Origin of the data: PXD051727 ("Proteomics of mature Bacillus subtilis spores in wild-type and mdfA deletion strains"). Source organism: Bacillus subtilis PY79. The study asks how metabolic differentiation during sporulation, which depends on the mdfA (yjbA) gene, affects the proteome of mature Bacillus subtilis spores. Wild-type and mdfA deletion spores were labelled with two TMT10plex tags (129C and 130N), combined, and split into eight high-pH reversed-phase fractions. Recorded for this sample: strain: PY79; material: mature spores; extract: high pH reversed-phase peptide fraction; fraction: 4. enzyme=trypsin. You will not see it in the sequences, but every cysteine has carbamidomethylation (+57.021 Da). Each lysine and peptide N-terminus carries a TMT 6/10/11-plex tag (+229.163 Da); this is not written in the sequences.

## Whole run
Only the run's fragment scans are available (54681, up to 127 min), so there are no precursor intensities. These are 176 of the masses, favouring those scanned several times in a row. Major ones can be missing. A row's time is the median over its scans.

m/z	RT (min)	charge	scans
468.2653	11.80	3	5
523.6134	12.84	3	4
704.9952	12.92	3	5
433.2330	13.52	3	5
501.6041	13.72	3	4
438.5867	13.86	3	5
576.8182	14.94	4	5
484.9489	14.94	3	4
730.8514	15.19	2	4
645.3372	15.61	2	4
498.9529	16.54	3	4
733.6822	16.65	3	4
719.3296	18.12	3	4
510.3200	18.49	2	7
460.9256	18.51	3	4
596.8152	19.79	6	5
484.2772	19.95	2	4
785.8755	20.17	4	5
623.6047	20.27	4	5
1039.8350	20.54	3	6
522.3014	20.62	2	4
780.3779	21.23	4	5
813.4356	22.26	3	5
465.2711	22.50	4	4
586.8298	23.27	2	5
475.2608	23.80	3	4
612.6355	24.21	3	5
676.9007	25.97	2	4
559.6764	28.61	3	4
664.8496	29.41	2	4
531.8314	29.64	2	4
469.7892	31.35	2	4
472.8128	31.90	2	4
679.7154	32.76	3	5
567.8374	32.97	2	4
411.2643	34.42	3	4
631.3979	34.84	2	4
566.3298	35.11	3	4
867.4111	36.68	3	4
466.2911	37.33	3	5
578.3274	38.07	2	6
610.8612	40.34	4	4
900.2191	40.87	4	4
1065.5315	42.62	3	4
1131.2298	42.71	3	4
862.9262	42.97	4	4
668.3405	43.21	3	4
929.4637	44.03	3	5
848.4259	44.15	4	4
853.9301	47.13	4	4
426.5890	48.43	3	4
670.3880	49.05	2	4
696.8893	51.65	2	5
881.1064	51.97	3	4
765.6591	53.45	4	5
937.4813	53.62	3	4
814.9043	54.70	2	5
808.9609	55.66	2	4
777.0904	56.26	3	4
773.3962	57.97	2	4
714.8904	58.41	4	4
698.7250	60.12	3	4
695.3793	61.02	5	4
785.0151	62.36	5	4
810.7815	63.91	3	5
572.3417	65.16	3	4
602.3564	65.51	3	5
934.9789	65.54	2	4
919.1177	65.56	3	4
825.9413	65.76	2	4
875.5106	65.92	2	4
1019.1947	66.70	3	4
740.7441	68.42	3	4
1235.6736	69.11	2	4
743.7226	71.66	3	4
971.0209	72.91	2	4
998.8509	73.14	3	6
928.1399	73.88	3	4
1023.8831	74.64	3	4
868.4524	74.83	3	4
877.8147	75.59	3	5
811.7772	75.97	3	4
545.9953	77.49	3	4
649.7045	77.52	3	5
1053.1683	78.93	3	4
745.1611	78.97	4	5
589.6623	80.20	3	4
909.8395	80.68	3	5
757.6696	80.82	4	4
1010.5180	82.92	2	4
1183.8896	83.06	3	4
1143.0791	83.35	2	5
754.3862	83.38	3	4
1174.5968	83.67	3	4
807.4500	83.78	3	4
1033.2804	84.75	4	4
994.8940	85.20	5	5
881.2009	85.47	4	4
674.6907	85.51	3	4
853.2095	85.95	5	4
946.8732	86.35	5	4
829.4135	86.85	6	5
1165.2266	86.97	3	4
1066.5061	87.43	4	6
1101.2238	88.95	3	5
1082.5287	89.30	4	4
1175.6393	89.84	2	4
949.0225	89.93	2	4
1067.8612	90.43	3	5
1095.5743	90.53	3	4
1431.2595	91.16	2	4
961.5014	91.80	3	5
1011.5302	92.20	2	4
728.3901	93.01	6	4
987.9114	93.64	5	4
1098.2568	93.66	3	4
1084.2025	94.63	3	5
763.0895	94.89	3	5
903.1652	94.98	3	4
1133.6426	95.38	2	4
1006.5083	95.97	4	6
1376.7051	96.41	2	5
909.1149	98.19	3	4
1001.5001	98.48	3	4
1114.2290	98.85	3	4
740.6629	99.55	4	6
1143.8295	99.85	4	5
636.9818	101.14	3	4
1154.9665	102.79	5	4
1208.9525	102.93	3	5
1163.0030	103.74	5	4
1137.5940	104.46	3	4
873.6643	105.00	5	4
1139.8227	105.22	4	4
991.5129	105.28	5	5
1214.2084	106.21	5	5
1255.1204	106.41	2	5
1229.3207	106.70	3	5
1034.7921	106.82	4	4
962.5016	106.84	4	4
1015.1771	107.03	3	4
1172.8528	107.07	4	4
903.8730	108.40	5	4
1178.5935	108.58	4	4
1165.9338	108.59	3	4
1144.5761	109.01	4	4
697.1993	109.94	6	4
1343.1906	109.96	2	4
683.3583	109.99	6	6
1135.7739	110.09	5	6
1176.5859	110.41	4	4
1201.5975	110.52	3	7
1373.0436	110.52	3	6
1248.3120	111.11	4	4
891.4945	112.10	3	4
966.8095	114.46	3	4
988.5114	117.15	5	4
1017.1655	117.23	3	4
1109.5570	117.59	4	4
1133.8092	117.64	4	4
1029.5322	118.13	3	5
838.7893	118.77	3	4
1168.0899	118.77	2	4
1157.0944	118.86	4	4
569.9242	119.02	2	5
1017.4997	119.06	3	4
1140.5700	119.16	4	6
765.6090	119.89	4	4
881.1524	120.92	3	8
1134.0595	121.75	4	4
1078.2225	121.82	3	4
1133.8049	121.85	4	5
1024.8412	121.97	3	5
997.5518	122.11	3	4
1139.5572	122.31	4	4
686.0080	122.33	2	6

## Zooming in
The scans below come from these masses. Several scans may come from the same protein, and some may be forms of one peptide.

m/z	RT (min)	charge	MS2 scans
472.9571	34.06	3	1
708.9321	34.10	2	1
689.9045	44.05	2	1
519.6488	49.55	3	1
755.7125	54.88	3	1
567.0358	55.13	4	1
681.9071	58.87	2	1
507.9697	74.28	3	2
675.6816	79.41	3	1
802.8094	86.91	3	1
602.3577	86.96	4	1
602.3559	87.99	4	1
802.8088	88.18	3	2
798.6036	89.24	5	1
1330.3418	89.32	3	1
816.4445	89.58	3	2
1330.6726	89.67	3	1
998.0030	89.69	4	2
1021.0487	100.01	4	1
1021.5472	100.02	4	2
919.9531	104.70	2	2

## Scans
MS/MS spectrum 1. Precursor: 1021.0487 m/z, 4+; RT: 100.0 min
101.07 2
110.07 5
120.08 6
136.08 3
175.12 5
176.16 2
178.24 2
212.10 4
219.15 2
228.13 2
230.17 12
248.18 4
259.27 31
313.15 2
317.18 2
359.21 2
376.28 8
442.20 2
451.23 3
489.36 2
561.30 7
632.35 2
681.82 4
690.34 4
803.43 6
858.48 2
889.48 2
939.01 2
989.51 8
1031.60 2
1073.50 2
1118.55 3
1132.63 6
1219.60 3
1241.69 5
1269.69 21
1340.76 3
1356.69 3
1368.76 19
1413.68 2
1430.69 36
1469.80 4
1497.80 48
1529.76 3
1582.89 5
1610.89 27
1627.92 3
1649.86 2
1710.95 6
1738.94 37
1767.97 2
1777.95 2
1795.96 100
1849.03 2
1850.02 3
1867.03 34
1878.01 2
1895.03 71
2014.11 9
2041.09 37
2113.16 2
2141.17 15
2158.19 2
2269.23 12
Peak assignments: b12 = 1795.96, b13 = 1895.03, b9 = 1497.80, b11 = 1738.94, precursor 2+ = 2041.09, y12 = 1430.69, a13 = 1867.03, b10 = 1610.89, b7 = 1269.69, b8 = 1368.76, b15 = 2141.17, b16 = 2269.23, tag ion = 230.17, y8 = 989.51, y5 = 561.30, imm. F = 120.08, a11 = 1710.95, y7 = 803.43, b6 = 1132.63, a7 = 1241.69, a10 = 1582.89, y1 = 175.12, imm. H = 110.07, y6 = 690.34, a9 = 1469.80, internal PN = 212.10, y9 = 1118.55, a8 = 1340.76, y10 = 1219.60, y13 = 1529.76, a12 = 1767.97, internal PNT = 313.15, y12-NH3 = 1413.68, internal PNTE = 442.20, a15 = 2113.16, b12-H2O 2+ = 889.48, imm. Q = 101.07, b13 3+ = 632.35, b12-H2O = 1777.95, internal VQ = 228.13, b1 = 359.21, b13-NH3 = 1878.01, b13-H2O 2+ = 939.01
Interpretation: ETGEEKHVELQGVFVQIGLVPNTEWLEGTVER (0.99)
Source protein: NADH dehydrogenase (ahpF, P42974)

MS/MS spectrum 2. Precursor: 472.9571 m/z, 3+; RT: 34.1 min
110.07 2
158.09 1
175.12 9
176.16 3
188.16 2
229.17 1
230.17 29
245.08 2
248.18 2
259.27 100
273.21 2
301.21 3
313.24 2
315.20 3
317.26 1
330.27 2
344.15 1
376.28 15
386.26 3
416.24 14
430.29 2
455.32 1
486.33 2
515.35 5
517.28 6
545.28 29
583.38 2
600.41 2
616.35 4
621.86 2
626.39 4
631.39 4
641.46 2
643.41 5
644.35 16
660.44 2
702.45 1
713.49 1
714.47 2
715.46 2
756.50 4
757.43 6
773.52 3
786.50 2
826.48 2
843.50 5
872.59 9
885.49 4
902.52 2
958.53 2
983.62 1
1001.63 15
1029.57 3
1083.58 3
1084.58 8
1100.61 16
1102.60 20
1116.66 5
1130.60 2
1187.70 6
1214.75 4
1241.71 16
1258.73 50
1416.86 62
Peak assignments: precursor = 1416.86, tag ion = 230.17, b3 = 545.28, b4 = 644.35, y6 = 1001.63, b2 = 416.24, y1 = 175.12, y5 = 872.59, a3 = 517.28, b5 = 757.43, y3-NH3 = 643.41, y7 = 1116.66, y2-NH3 = 515.35, a4 = 616.35, y4-NH3 = 756.50, b6 = 885.49, y4 = 773.52, b1 = 301.21, y3 = 660.44, a1 = 273.21, y6-H2O = 983.62, y1-NH3 = 158.09, internal DEV = 344.15
Interpretation: ADEVLQKR (0.99)
Source protein: NADH dehydrogenase (ahpF, P42974)

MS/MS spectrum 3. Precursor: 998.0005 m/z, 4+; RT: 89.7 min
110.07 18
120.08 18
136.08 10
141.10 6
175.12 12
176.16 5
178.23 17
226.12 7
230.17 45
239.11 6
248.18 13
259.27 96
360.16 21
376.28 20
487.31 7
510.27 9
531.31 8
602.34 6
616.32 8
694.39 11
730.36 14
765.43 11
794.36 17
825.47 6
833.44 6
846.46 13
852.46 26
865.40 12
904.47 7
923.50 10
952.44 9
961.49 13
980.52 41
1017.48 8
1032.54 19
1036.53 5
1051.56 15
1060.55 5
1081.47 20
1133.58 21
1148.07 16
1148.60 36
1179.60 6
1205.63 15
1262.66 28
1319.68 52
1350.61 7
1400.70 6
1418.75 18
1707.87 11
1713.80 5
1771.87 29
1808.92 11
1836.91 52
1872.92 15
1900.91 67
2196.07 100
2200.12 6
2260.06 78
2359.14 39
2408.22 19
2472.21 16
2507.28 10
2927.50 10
Peak assignments: b17-CH4SO = 2196.07, b17 = 2260.06, b14 = 1900.91, b14-CH4SO = 1836.91, y15 = 1319.68, tag ion = 230.17, y10 = 980.52, b18 = 2359.14, y12 = 1148.60, b13 = 1771.87, y14 = 1262.66, y8 = 852.46, internal PFD = 360.16, b9 = 1081.47, b19-CH4SO = 2408.22, y16 = 1418.75, imm. F = 120.08, b6 = 794.36, b19 = 2472.21, y13 = 1205.63, y11 = 1051.56, a14 = 1872.92, b6-CH4SO = 730.36, b7 = 865.40, y1 = 175.12, b13-CH4SO = 1707.87, y6 = 694.39, y7 = 765.43, b20-CH4SO = 2507.28, y9 = 923.50, imm. Y = 136.08, y4 = 510.27, b8 = 952.44, b9-CH4SO = 1017.48, b12-CH4SO = 1350.61, internal KE = 487.31, internal GPA = 226.12, internal DKE = 602.34
Interpretation: M(ox)GSGTDASEFADKEPFDVLVVGGGPAGASAAIYTAR (0.90)
Source protein: NADH dehydrogenase (ahpF, P42974)

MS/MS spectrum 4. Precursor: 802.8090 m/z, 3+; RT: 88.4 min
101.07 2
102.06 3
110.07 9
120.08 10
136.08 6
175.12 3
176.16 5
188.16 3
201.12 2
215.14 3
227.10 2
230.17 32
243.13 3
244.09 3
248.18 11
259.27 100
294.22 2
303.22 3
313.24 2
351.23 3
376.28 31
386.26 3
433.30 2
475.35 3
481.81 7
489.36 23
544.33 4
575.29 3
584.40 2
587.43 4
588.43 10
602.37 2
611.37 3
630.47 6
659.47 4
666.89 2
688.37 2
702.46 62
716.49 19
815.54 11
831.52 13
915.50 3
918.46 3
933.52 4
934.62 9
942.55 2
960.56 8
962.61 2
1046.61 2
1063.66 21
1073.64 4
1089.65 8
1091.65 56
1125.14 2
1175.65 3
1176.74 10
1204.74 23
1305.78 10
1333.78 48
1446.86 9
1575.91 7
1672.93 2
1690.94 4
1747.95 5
Peak assignments: b2 = 702.46, b5 = 1091.65, b7 = 1333.78, tag ion = 230.17, y1 = 376.28, y2 = 489.36, b6 = 1204.74, a5 = 1063.66, y5 = 716.49, y6 = 831.52, b3 = 815.54, a7 = 1305.78, a6 = 1176.74, imm. F = 120.08, y3 = 588.43, b8 = 1446.86, a4 = 934.62, y7 = 960.56, b4 2+ = 481.81, b9 = 1575.91, b11 = 1747.95, b10 = 1690.94, y8 = 1073.64, b1 = 587.43, y4 = 659.47, internal EL = 243.13, internal N(deam)GA = 244.09, internal EL-CO = 215.14, imm. E = 102.06, b4 = 962.61, b10-H2O = 1672.93, b1 2+ = 294.22, y7-H2O = 942.55
Interpretation: KDLFELELEN(deam)GAVLK (0.99)
Source protein: NADH dehydrogenase (ahpF, P42974)

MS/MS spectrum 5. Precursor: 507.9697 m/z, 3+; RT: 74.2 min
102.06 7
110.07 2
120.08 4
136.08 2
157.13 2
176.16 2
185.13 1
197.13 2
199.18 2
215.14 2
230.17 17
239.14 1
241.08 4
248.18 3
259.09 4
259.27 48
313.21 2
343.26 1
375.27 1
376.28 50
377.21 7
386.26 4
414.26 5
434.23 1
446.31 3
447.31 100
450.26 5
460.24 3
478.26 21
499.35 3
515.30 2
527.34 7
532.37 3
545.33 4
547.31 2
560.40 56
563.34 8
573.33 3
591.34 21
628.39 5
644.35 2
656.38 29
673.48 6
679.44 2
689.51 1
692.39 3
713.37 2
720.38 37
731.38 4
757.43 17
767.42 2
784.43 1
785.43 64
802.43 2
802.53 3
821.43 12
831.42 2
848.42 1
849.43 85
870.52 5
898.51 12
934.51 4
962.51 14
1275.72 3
Peak assignments: y2 = 447.31, b5 = 849.43, b5-CH4SO = 785.43, y3 = 560.40, y1 = 376.28, b4 = 720.38, b4-CH4SO = 656.38, b2 = 478.26, b3 = 591.34, tag ion = 230.17, b6 = 962.51, a5 = 821.43, b6-CH4SO = 898.51, a3 = 563.34, b3-CH4SO = 527.34, imm. E = 102.06, b1 = 377.21, y4 = 673.48, a2 = 450.26, b2-CH4SO = 414.26, internal EE = 259.09, internal EE-H2O = 241.08, a6 = 934.51, b2-H2O = 460.24, a4 = 692.39, b3-H2O = 573.33, y5 = 802.53, internal LA-CO = 157.13, internal TL = 215.14, internal TL-H2O = 197.13, b5-H2O = 831.42, internal LA = 185.13
Interpretation: M(ox)TLEEILAK (0.99)
Source protein: NADH dehydrogenase (ahpF, P42974)

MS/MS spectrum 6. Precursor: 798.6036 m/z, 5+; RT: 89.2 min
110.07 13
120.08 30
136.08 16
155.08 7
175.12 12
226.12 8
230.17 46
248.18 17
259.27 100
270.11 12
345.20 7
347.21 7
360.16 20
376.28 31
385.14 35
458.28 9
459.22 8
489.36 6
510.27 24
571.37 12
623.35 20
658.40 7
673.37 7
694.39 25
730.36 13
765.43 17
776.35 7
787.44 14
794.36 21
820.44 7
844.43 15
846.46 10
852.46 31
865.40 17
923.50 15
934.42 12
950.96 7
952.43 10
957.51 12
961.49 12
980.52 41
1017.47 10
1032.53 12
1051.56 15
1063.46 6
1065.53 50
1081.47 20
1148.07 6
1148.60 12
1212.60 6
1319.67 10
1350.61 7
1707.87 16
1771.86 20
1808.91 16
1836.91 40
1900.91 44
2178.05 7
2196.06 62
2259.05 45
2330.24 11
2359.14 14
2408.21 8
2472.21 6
Same neutral mass as scan 3, at another charge. Recurring here: that scan's y4, y6, y7, y8, y9, y10, y11 and y15.
Peak assignments: b17-CH4SO = 2196.06, tag ion = 230.17, b14 = 1900.91, y10 = 980.52, b14-CH4SO = 1836.91, y8 = 852.46, imm. F = 120.08, y6 = 694.39, y4 = 510.27, b6 = 794.36, b13 = 1771.86, internal PFD = 360.16, b9 = 1081.47, y5 = 623.35, b7 = 865.40, y7 = 765.43, imm. Y = 136.08, b13-CH4SO = 1707.87, y9 = 923.50, y11 = 1051.56, b18 = 2359.14, b6-CH4SO = 730.36, y1 = 175.12, b8-H2O = 934.42, y15 = 1319.67, b9-CH4SO = 1017.47, b8 = 952.43, internal GPA = 226.12, internal PFDV = 459.22, b19-CH4SO = 2408.21, internal ADKE = 673.37, b6-H2O = 776.35, b12-CH4SO = 1350.61, y3 = 347.21, b14 2+ = 950.96, b19 = 2472.21, b9-H2O = 1063.46
Interpretation: M(ox)GSGTDASEFADKEPFDVLVVGGGPAGASAAIYTAR (0.98)
Source protein: NADH dehydrogenase (ahpF, P42974)

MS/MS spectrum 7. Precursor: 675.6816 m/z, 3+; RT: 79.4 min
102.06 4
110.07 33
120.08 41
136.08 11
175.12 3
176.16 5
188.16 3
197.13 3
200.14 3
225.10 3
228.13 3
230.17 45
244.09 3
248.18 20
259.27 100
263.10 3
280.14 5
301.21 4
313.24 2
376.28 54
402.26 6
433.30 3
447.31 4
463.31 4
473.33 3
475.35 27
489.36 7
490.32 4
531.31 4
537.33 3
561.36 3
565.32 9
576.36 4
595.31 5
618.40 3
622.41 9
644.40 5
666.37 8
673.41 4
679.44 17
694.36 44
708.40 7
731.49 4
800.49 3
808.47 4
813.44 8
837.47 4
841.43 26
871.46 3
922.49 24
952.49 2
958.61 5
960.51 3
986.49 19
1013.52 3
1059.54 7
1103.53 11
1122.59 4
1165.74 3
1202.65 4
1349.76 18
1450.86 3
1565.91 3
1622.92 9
Peak assignments: none
Interpretation: no confident match

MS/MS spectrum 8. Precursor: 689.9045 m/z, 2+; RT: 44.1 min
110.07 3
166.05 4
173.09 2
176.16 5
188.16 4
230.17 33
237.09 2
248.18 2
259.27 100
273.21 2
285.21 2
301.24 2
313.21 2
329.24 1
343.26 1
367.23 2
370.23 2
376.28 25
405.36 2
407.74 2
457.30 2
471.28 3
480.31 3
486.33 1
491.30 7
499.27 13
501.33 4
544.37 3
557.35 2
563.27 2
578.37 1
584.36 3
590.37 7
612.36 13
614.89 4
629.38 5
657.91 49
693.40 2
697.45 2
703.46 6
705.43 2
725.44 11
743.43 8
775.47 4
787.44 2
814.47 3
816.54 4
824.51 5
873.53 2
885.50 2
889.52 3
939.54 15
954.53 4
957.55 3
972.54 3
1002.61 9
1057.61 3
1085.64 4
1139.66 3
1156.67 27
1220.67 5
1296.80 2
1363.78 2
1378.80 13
Peak assignments: precursor-CH4SO 2+ = 657.91, tag ion = 230.17, y1 = 376.28, b7-CH4SO = 939.54, precursor = 1378.80, b4-CH4SO = 612.36, b3-CH4SO = 499.27, b5-CH4SO = 725.44, y7 = 1002.61, y3 = 590.37, y2 = 491.30, y4 = 703.46, b6-CH4SO = 824.51, y5 = 816.54, b3 = 563.27, b2-CH4SO = 370.23
Interpretation: M(ox)GEIIVDK (0.90)
Source protein: NADH dehydrogenase (ahpF, P42974)

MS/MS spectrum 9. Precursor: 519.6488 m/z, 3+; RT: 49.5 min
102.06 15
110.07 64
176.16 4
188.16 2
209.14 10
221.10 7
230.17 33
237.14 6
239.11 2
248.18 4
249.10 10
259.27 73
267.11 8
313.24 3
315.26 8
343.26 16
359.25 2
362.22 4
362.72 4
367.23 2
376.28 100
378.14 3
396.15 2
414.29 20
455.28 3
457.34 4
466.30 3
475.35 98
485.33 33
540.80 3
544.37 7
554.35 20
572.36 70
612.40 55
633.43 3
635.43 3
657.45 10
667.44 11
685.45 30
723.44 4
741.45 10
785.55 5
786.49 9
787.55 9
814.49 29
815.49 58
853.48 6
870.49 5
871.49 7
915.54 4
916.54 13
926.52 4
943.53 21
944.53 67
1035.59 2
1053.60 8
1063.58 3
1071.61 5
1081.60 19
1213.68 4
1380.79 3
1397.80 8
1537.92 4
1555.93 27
Peak assignments: y1 = 376.28, y2 = 475.35, b4 = 572.36, b7 13C = 944.53, imm. H = 110.07, b6 13C = 815.49, y3 = 612.40, b3 = 485.33, tag ion = 230.17, b5 = 685.45, b6 = 814.49, b7 = 943.53, b2 = 414.29, b4-H2O = 554.35, b1 = 343.26, imm. E = 102.06, a7 13C = 916.54, b5-H2O = 667.44, internal EH-H2O = 249.10, y4 = 741.45, a5 = 657.45, internal HV-CO = 209.14, a6 = 786.49, internal EH = 267.11, a1 = 315.26, y5 13C = 871.49, a4 = 544.37, internal HV = 237.14, y5 = 870.49, a7 = 915.54, a3 = 457.34, y4-H2O = 723.44, y4-H2O 2+ 13C = 362.72, y4-H2O 2+ = 362.22, b8 2+ = 540.80, internal EEH-H2O = 378.14, y1-NH3 = 359.25, internal EEH = 396.15, internal EH-CO = 239.11
Interpretation: LAASLEEHVK via the M+2 peak (0.99)
Source protein: NADH dehydrogenase (ahpF, P42974)

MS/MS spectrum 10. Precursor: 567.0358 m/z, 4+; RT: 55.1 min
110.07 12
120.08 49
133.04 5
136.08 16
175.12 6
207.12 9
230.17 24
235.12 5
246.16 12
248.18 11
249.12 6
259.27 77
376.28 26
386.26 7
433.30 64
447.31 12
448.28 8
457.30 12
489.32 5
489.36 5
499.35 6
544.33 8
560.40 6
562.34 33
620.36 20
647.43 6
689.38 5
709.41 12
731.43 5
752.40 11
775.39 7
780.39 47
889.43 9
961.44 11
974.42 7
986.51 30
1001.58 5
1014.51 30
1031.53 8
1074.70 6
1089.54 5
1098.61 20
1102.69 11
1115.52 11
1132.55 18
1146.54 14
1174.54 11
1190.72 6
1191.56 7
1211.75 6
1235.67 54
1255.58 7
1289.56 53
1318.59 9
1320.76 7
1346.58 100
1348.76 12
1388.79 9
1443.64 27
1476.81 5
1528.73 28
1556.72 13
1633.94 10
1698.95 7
Peak assignments: b10 = 1346.58, y2 = 433.30, b9 = 1289.56, imm. F = 120.08, b5 = 780.39, y3 = 562.34, a7 = 986.51, b7 = 1014.51, a12 = 1528.73, b11 = 1443.64, y1 = 376.28, tag ion = 230.17, b4 = 620.36, imm. Y = 136.08, a8 = 1146.54, b12 = 1556.72, b3 = 457.30, imm. H = 110.07, y4 = 709.41, a5 = 752.40, b8 = 1174.54, internal PH-CO = 207.12, a10 = 1318.59, y3-H2O = 544.33, b2 = 386.26, internal PH = 235.12, imm. C(cam) = 133.04
Interpretation: GVAYCPHCDGPLFEGK (0.99)
Source protein: NADH dehydrogenase (ahpF, P42974)

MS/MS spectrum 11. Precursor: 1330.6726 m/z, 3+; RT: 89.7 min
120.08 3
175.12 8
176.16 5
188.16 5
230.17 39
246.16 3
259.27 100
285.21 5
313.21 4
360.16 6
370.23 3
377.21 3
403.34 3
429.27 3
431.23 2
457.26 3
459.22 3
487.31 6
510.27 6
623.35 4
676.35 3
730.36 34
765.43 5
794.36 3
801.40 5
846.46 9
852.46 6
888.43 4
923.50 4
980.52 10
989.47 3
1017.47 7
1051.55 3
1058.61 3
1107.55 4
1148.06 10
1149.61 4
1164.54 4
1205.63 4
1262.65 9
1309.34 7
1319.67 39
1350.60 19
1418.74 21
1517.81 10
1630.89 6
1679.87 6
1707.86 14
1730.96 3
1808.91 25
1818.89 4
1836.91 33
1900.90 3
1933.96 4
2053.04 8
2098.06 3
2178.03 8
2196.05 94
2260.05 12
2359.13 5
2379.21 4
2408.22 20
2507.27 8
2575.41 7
Peak assignments: b17-CH4SO = 2196.05, tag ion = 230.17, y15 = 1319.67, b6-CH4SO = 730.36, b14-CH4SO = 1836.91, y16 = 1418.74, b12-CH4SO = 1350.60, b13-CH4SO = 1707.86, b17 = 2260.05, y17 = 1517.81, y10 = 980.52, y14 = 1262.65, y1 = 175.12, b20-CH4SO = 2507.27, b9-CH4SO = 1017.47, y24 = 2575.41, internal PFD = 360.16, y18 = 1630.89, y4 = 510.27, y8 = 852.46, b7-CH4SO = 801.40, y7 = 765.43, b18 = 2359.13, b15-CH4SO = 1933.96, y9 = 923.50, y5 = 623.35, b8-CH4SO = 888.43, b10-CH4SO = 1164.54, y13 = 1205.63, b6 = 794.36, b1 = 377.21, b14 = 1900.90, b2-CH4SO = 370.23, internal PFDV = 459.22, b3-CH4SO = 457.26, y2 = 246.16, imm. F = 120.08, y11 = 1051.55
Interpretation: M(ox)GSGTDASEFADKEPFDVLVVGGGPAGASAAIYTAR via the M+1 peak (0.99)
Source protein: NADH dehydrogenase (ahpF, P42974)

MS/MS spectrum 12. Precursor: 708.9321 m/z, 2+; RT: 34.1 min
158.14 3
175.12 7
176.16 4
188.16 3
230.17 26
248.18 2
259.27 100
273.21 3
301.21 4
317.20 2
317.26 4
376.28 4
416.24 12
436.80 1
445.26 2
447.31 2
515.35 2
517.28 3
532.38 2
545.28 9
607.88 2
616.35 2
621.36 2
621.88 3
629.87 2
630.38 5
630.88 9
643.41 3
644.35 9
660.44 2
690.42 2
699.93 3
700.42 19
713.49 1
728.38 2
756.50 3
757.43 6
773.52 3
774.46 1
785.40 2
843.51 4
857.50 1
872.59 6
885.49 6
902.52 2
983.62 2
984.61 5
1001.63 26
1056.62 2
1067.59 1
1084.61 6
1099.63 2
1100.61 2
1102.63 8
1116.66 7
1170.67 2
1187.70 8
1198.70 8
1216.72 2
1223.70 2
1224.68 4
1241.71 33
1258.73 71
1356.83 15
Same neutral mass as scan 2, in a different charge state and at about the same time. The peaks in common include that scan's b5, b6, y1, y3, y4, y5, y6 and y7.
Peak assignments: tag ion = 230.17, y6 = 1001.63, precursor-NH3 2+ = 700.42, b2 = 416.24, b3 = 545.28, b4 = 644.35, y1 = 175.12, y7 = 1116.66, b5 = 757.43, b6 = 885.49, y5 = 872.59, y6-NH3 = 984.61, b1 = 301.21, a1 = 273.21, y4 = 773.52, y3-NH3 = 643.41, y4-NH3 = 756.50, precursor-H2O 2+ = 699.93, b7 2+ = 621.88, a3 = 517.28, y2 = 532.38, y7-NH3 = 1099.63, a4 = 616.35, y2-NH3 = 515.35, y3 = 660.44, y6-H2O = 983.62, y5 2+ = 436.80, a6 = 857.50
Interpretation: ADEVLQKR (0.99)
Source protein: NADH dehydrogenase (ahpF, P42974)

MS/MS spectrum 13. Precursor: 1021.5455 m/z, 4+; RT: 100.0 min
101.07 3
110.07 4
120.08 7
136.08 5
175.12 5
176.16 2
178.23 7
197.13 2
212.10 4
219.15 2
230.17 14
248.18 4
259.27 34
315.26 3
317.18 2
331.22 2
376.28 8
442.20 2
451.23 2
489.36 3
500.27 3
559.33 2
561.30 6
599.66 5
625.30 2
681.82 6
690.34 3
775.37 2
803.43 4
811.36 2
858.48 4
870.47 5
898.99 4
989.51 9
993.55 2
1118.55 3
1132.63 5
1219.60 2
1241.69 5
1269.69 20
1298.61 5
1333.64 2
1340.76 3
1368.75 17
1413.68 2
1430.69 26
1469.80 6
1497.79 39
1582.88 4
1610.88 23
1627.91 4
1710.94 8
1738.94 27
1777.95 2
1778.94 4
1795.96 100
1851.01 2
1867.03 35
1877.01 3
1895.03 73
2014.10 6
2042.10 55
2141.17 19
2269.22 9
Peak assignments: b12 = 1795.96, b13 = 1895.03, b14 = 2042.10, b9 = 1497.79, a13 = 1867.03, b11 = 1738.94, y12 = 1430.69, b10 = 1610.88, b7 = 1269.69, b15 = 2141.17, b8 = 1368.75, tag ion = 230.17, y8 = 989.51, b16 = 2269.22, a11 = 1710.94, imm. F = 120.08, a14 = 2014.10, y5 = 561.30, a9 = 1469.80, y1 = 175.12, a7 = 1241.69, b6 = 1132.63, y7 = 803.43, b12-NH3 = 1778.94, imm. H = 110.07, a10 = 1582.88, internal PN = 212.10, y6 = 690.34, y9 = 1118.55, b13-H2O = 1877.01, imm. Q = 101.07, a8 = 1340.76, internal PNTE = 442.20, b12-H2O = 1777.95, y10 = 1219.60, y11 = 1333.64, internal VP = 197.13, b5 = 775.37, y12-NH3 = 1413.68, a1 = 331.22
Interpretation: ETGEEKHVELQGVFVQIGLVPNTEWLEGTVER via the M+2 peak (0.95)
Source protein: NADH dehydrogenase (ahpF, P42974)

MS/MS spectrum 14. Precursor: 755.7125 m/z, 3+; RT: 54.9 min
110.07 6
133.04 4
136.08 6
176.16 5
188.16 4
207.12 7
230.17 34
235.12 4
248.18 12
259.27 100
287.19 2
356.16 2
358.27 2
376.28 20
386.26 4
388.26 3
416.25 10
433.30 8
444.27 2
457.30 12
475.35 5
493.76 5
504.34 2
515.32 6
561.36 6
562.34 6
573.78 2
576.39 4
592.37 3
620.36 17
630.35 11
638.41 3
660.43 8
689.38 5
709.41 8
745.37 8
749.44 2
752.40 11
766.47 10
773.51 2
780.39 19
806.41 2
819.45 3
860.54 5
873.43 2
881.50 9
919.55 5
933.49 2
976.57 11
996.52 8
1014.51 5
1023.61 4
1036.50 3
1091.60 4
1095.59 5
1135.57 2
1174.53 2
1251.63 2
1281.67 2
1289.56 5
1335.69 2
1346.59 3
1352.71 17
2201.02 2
Same neutral mass as scan 10, in a different charge state and at about the same time. Shared peaks include scan 10's b7, b8, b9, b10, y1, y2, y3 and y4.
Peak assignments: tag ion = 230.17, y1 = 376.28, b5 = 780.39, b4 = 620.36, b3 = 457.30, y7 = 976.57, a5 = 752.40, y2 = 433.30, y4 = 709.41, imm. H = 110.07, y3 = 562.34, imm. Y = 136.08, b7 = 1014.51, y6 = 919.55, b9 = 1289.56, b2 = 386.26, imm. C(cam) = 133.04, y8 = 1091.60, b10 = 1346.59, a4 = 592.37, y9 = 1251.63, b8 = 1174.53, a2 = 358.27, b1 = 287.19
Interpretation: GVAYCPHCDGPLFEGK (0.99)
Source protein: NADH dehydrogenase (ahpF, P42974)

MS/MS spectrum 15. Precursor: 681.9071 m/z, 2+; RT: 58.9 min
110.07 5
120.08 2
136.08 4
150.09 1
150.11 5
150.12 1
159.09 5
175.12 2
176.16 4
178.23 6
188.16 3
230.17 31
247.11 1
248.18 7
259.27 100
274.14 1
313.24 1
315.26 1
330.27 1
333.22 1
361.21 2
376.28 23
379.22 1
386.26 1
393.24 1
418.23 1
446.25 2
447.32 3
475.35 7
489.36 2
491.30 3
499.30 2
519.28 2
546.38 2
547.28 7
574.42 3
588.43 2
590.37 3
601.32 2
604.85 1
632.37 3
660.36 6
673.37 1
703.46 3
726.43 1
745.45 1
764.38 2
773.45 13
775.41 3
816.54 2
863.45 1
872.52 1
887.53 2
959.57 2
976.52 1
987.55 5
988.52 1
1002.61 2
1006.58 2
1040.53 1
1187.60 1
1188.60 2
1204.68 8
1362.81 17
Against scan 8, the neutral mass is about 15.99 Da lighter. Shared peaks include that scan's y1, y2, y3, y4, y5 and y7. Shifted by that mass: that scan's b3 to 547.28.
Peak assignments: tag ion = 230.17, y1 = 376.28, precursor = 1362.81, b5 = 773.45, b3 = 547.28, b4 = 660.36, b7 = 987.55, y3 = 590.37, y4 = 703.46, a4 = 632.37, y2 = 491.30, b1 = 361.21, y7 = 1002.61, a3 = 519.28, y5 = 816.54, b2 = 418.23, a1 = 333.22, b6 = 872.52, a5 = 745.45
Interpretation: MGEIIVDK (0.99)
Source protein: NADH dehydrogenase (ahpF, P42974)

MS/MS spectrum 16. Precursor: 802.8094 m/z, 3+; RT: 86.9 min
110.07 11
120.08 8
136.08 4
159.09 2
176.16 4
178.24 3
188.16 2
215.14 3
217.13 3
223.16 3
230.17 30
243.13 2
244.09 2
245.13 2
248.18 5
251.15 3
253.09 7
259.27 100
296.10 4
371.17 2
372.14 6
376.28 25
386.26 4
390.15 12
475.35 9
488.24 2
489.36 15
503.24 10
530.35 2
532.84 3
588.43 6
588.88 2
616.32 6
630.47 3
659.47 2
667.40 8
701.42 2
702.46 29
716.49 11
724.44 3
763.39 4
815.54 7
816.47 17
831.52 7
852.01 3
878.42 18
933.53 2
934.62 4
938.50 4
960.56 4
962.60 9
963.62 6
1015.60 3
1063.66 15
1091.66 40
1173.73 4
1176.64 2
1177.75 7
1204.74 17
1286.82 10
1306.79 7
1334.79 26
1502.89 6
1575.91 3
The same precursor as scan 4, but 2 min earlier. Recurring here: scan 4's b9, y1, y2, y3, y4, y5, y6 and y7.
Peak assignments: b5 = 1091.66, tag ion = 230.17, b2 = 702.46, y1 = 376.28, b6 = 1204.74, y2 = 489.36, a5 = 1063.66, y5 = 716.49, b7 2+ = 667.40, imm. F = 120.08, y6 = 831.52, b3 = 815.54, y3 = 588.43, y7 = 960.56, b9 = 1575.91, y4 = 659.47, internal N(deam)GA = 244.09
Interpretation: KDLFELELEN(deam)GAVLK (0.90)
Source protein: NADH dehydrogenase (ahpF, P42974)

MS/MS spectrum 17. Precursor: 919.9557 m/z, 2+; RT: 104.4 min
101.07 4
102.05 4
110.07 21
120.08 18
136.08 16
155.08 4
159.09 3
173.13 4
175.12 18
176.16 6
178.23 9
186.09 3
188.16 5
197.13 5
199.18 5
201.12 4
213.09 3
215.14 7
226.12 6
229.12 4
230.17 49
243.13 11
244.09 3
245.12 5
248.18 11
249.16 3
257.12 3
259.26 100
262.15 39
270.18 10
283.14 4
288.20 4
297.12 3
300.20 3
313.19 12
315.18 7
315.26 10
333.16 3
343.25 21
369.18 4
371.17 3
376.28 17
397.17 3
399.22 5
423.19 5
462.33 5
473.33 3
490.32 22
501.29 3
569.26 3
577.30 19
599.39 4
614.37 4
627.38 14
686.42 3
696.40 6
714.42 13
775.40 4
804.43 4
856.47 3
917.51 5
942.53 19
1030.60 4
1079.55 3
Peak assignments: none
Interpretation: not identified

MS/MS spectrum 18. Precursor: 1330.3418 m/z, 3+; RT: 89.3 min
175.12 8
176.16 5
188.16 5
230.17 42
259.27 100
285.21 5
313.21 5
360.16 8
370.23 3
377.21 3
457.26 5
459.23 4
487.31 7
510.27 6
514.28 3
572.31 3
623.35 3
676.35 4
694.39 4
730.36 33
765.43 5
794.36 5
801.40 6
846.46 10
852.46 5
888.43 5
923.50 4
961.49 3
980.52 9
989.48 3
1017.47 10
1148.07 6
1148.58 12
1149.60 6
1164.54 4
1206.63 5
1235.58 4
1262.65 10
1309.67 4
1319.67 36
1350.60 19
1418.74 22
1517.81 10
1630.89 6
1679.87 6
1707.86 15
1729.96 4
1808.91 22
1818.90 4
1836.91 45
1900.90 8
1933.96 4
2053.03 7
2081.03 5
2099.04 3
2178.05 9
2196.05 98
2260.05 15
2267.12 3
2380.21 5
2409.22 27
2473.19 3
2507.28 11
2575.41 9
Same neutral mass as scan 6, in a different charge state and at about the same time. Recurring here: that scan's y4, y5, y6, y7, y8, y9, y10 and y15.
Peak assignments: b17-CH4SO = 2196.05, b14-CH4SO = 1836.91, tag ion = 230.17, y15 = 1319.67, b6-CH4SO = 730.36, y16 = 1418.74, b12-CH4SO = 1350.60, b17 = 2260.05, b13-CH4SO = 1707.86, b20-CH4SO = 2507.28, y17 = 1517.81, b9-CH4SO = 1017.47, y14 = 1262.65, y10 = 980.52, y24 = 2575.41, internal PFD = 360.16, b14 = 1900.90, y1 = 175.12, y4 = 510.27, y18 = 1630.89, b7-CH4SO = 801.40, b6 = 794.36, y8 = 852.46, b8-CH4SO = 888.43, b16-CH4SO = 2081.03, y7 = 765.43, b3-CH4SO = 457.26, y19 = 1729.96, y6 = 694.39, b15-CH4SO = 1933.96, b10-CH4SO = 1164.54, internal PFDV = 459.23, b11-CH4SO = 1235.58, y9 = 923.50, b1 = 377.21, b2-CH4SO = 370.23, internal PFDVL = 572.31, y5 = 623.35, b4-CH4SO = 514.28
Interpretation: M(ox)GSGTDASEFADKEPFDVLVVGGGPAGASAAIYTAR (0.99)
Source protein: NADH dehydrogenase (ahpF, P42974)

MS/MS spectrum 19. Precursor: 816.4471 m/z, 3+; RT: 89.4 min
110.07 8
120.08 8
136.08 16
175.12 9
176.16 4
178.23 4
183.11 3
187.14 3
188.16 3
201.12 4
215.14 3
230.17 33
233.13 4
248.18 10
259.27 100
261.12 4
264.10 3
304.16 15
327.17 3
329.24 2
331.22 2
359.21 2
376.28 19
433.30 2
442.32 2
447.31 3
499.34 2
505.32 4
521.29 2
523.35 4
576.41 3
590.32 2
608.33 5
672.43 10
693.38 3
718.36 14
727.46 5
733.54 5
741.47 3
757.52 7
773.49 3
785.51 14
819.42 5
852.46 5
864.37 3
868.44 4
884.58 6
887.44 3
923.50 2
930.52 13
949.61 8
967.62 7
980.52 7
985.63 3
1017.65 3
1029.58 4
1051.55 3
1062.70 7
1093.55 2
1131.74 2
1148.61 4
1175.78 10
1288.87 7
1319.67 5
Compared with scan 3, this peptide measures about 1541.65 Da lighter. The peaks in common include scan 3's y1, y8, y9, y10, y11, y12 and y15.
Peak assignments: tag ion = 230.17, imm. Y = 136.08, b4 = 718.36, b6 = 930.52, y1 = 175.12, imm. F = 120.08, y10 = 980.52, y15 = 1319.67, y8 = 852.46, y12 = 1148.61, b7 = 1029.58, y11 = 1051.55, b1 = 359.21, y9 = 923.50, a1 = 331.22
Interpretation: EPFDVLVVGGGPAGASAAIYTAR (0.90)
Source protein: NADH dehydrogenase (ahpF, P42974)

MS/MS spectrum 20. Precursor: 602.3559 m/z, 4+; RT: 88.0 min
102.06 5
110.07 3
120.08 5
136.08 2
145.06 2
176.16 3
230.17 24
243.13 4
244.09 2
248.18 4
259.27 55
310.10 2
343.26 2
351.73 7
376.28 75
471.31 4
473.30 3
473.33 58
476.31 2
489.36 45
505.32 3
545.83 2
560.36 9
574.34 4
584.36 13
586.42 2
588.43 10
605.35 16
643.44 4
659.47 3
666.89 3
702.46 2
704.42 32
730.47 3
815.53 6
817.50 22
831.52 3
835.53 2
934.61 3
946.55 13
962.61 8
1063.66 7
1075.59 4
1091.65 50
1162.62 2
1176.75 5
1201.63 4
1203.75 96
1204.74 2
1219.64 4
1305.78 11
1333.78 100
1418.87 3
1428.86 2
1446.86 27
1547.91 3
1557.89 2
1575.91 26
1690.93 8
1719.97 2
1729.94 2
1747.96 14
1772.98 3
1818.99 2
Same neutral mass as scan 4, in a different charge state and at about the same time. Recurring here: scan 4's b9, b10, b11, y1, y2, y3, y4 and y6.
Peak assignments: b7 = 1333.78, y1 = 376.28, b5 = 1091.65, y2 = 489.36, b8 = 1446.86, b9 = 1575.91, tag ion = 230.17, b11 = 1747.96, a7 = 1305.78, y3 = 588.43, b4 = 962.61, b10 = 1690.93, b2 2+ = 351.73, a5 = 1063.66, b3 = 815.53, imm. E = 102.06, a6 = 1176.75, imm. F = 120.08, internal EL = 243.13, y6 = 831.52, a4 = 934.61, b4-NH3 2+ = 473.30, y4 = 659.47, a9 = 1547.91, a8 = 1418.87, a11 = 1719.97, b6 = 1204.74, b11-H2O = 1729.94, internal N(deam)GA = 244.09, b8-H2O = 1428.86, b2 = 702.46, b9-H2O = 1557.89, b12 = 1818.99
Interpretation: KDLFELELEN(deam)GAVLK (0.98)
Source protein: NADH dehydrogenase (ahpF, P42974)

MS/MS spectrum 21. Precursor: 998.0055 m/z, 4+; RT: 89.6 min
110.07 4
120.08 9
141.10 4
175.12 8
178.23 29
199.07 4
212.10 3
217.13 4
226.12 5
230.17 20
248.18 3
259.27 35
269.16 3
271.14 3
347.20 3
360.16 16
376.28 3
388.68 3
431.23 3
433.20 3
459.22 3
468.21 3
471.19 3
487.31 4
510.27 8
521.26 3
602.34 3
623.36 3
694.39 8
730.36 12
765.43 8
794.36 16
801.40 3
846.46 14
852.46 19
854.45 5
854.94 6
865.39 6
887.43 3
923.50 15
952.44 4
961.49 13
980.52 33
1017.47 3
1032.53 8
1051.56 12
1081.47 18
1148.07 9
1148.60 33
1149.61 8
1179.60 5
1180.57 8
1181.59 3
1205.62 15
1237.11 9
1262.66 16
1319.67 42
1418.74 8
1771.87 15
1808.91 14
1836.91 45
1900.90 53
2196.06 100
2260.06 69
The same neutral mass as scan 18, in a different charge state and at about the same time. Shared peaks include that scan's y6, y7, y8, y9, y10, y14, y15 and y16.
Peak assignments: b17-CH4SO = 2196.06, b17 = 2260.06, b14 = 1900.90, b14-CH4SO = 1836.91, y15 = 1319.67, y10 = 980.52, tag ion = 230.17, y8 = 852.46, b9 = 1081.47, y14 = 1262.66, internal PFD = 360.16, b6 = 794.36, y13 = 1205.62, y9 = 923.50, b13 = 1771.87, b6-CH4SO = 730.36, y11 = 1051.56, imm. F = 120.08, y16 = 1418.74, y1 = 175.12, y4 = 510.27, y7 = 765.43, y6 = 694.39, b7 = 865.39, internal GPA = 226.12, b8 = 952.44, internal KE = 487.31, b9-CH4SO = 1017.47, y5 = 623.36, internal GGP = 212.10, b7-CH4SO = 801.40, b3 = 521.26, internal DKE = 602.34, internal PFDV = 459.22, y3 = 347.20
Interpretation: M(ox)GSGTDASEFADKEPFDVLVVGGGPAGASAAIYTAR (0.99)
Source protein: NADH dehydrogenase (ahpF, P42974)

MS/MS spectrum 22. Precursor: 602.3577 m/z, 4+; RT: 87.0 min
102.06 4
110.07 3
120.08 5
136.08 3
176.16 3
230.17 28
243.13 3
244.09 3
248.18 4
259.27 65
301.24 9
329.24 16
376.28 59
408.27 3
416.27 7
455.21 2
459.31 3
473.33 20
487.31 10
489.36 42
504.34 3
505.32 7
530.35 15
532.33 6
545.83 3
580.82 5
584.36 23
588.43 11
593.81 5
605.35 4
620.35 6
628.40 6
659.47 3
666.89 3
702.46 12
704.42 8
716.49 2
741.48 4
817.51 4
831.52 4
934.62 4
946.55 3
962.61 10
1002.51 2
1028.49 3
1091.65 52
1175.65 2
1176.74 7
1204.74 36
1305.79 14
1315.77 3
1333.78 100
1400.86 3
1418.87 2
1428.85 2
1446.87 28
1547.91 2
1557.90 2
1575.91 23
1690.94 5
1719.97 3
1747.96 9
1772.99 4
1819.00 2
The same neutral mass as scan 4, in a different charge state. The peaks in common include that scan's b10, b11, y1, y2, y3, y4, y5 and y6.
Peak assignments: b7 = 1333.78, y1 = 376.28, b5 = 1091.65, y2 = 489.36, b6 = 1204.74, tag ion = 230.17, b8 = 1446.87, b9 = 1575.91, a7 = 1305.79, b2 = 702.46, y3 = 588.43, b4 = 962.61, b11 = 1747.96, a6 = 1176.74, imm. F = 120.08, b10 = 1690.94, a4 = 934.62, y6 = 831.52, imm. E = 102.06, b3 2+ = 408.27, internal EL = 243.13, internal N(deam)GA = 244.09, y4 = 659.47, a11 = 1719.97, y10 = 1315.77, a8 = 1418.87, y5 = 716.49, b9-H2O = 1557.90, a9 = 1547.91, b12 = 1819.00, b8-H2O = 1428.85
Interpretation: KDLFELELEN(deam)GAVLK (0.99)
Source protein: NADH dehydrogenase (ahpF, P42974)

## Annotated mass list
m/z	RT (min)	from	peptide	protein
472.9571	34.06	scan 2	ADEVLQKR	ahpF
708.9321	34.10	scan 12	ADEVLQKR	ahpF
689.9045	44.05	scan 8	M(ox)GEIIVDK	ahpF
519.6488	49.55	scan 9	LAASLEEHVK via the M+2 peak	ahpF
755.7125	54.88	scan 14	GVAYCPHCDGPLFEGK	ahpF
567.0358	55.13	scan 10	GVAYCPHCDGPLFEGK	ahpF
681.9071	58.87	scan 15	MGEIIVDK	ahpF
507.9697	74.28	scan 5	M(ox)TLEEILAK	ahpF
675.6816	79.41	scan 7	unknown	-
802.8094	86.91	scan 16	KDLFELELEN(deam)GAVLK	ahpF
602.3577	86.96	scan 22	KDLFELELEN(deam)GAVLK	ahpF
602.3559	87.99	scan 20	KDLFELELEN(deam)GAVLK	ahpF
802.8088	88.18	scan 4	KDLFELELEN(deam)GAVLK	ahpF
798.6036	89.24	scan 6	M(ox)GSGTDASEFADKEPFDVLVVGGGPAGASAAIYTAR	ahpF
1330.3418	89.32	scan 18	M(ox)GSGTDASEFADKEPFDVLVVGGGPAGASAAIYTAR	ahpF
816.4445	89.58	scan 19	EPFDVLVVGGGPAGASAAIYTAR	ahpF
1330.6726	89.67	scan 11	M(ox)GSGTDASEFADKEPFDVLVVGGGPAGASAAIYTAR via the M+1 peak	ahpF
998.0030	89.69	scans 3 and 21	M(ox)GSGTDASEFADKEPFDVLVVGGGPAGASAAIYTAR	ahpF
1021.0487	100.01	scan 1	ETGEEKHVELQGVFVQIGLVPNTEWLEGTVER	ahpF
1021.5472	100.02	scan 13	ETGEEKHVELQGVFVQIGLVPNTEWLEGTVER via the M+2 peak	ahpF
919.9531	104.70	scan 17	unknown	-

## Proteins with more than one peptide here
- Scans 1, 2, 3, 4, 5, 6, 8, 9, 10, 11, 12, 13, 14, 15, 16, 18, 19, 20, 21 and 22: 9 peptides of NADH dehydrogenase (ahpF, P42974). These scans cover residues 185-229, 265-274, 292-306, 333-348, 384-391, 424-455 and 458-465 of its 509 residues.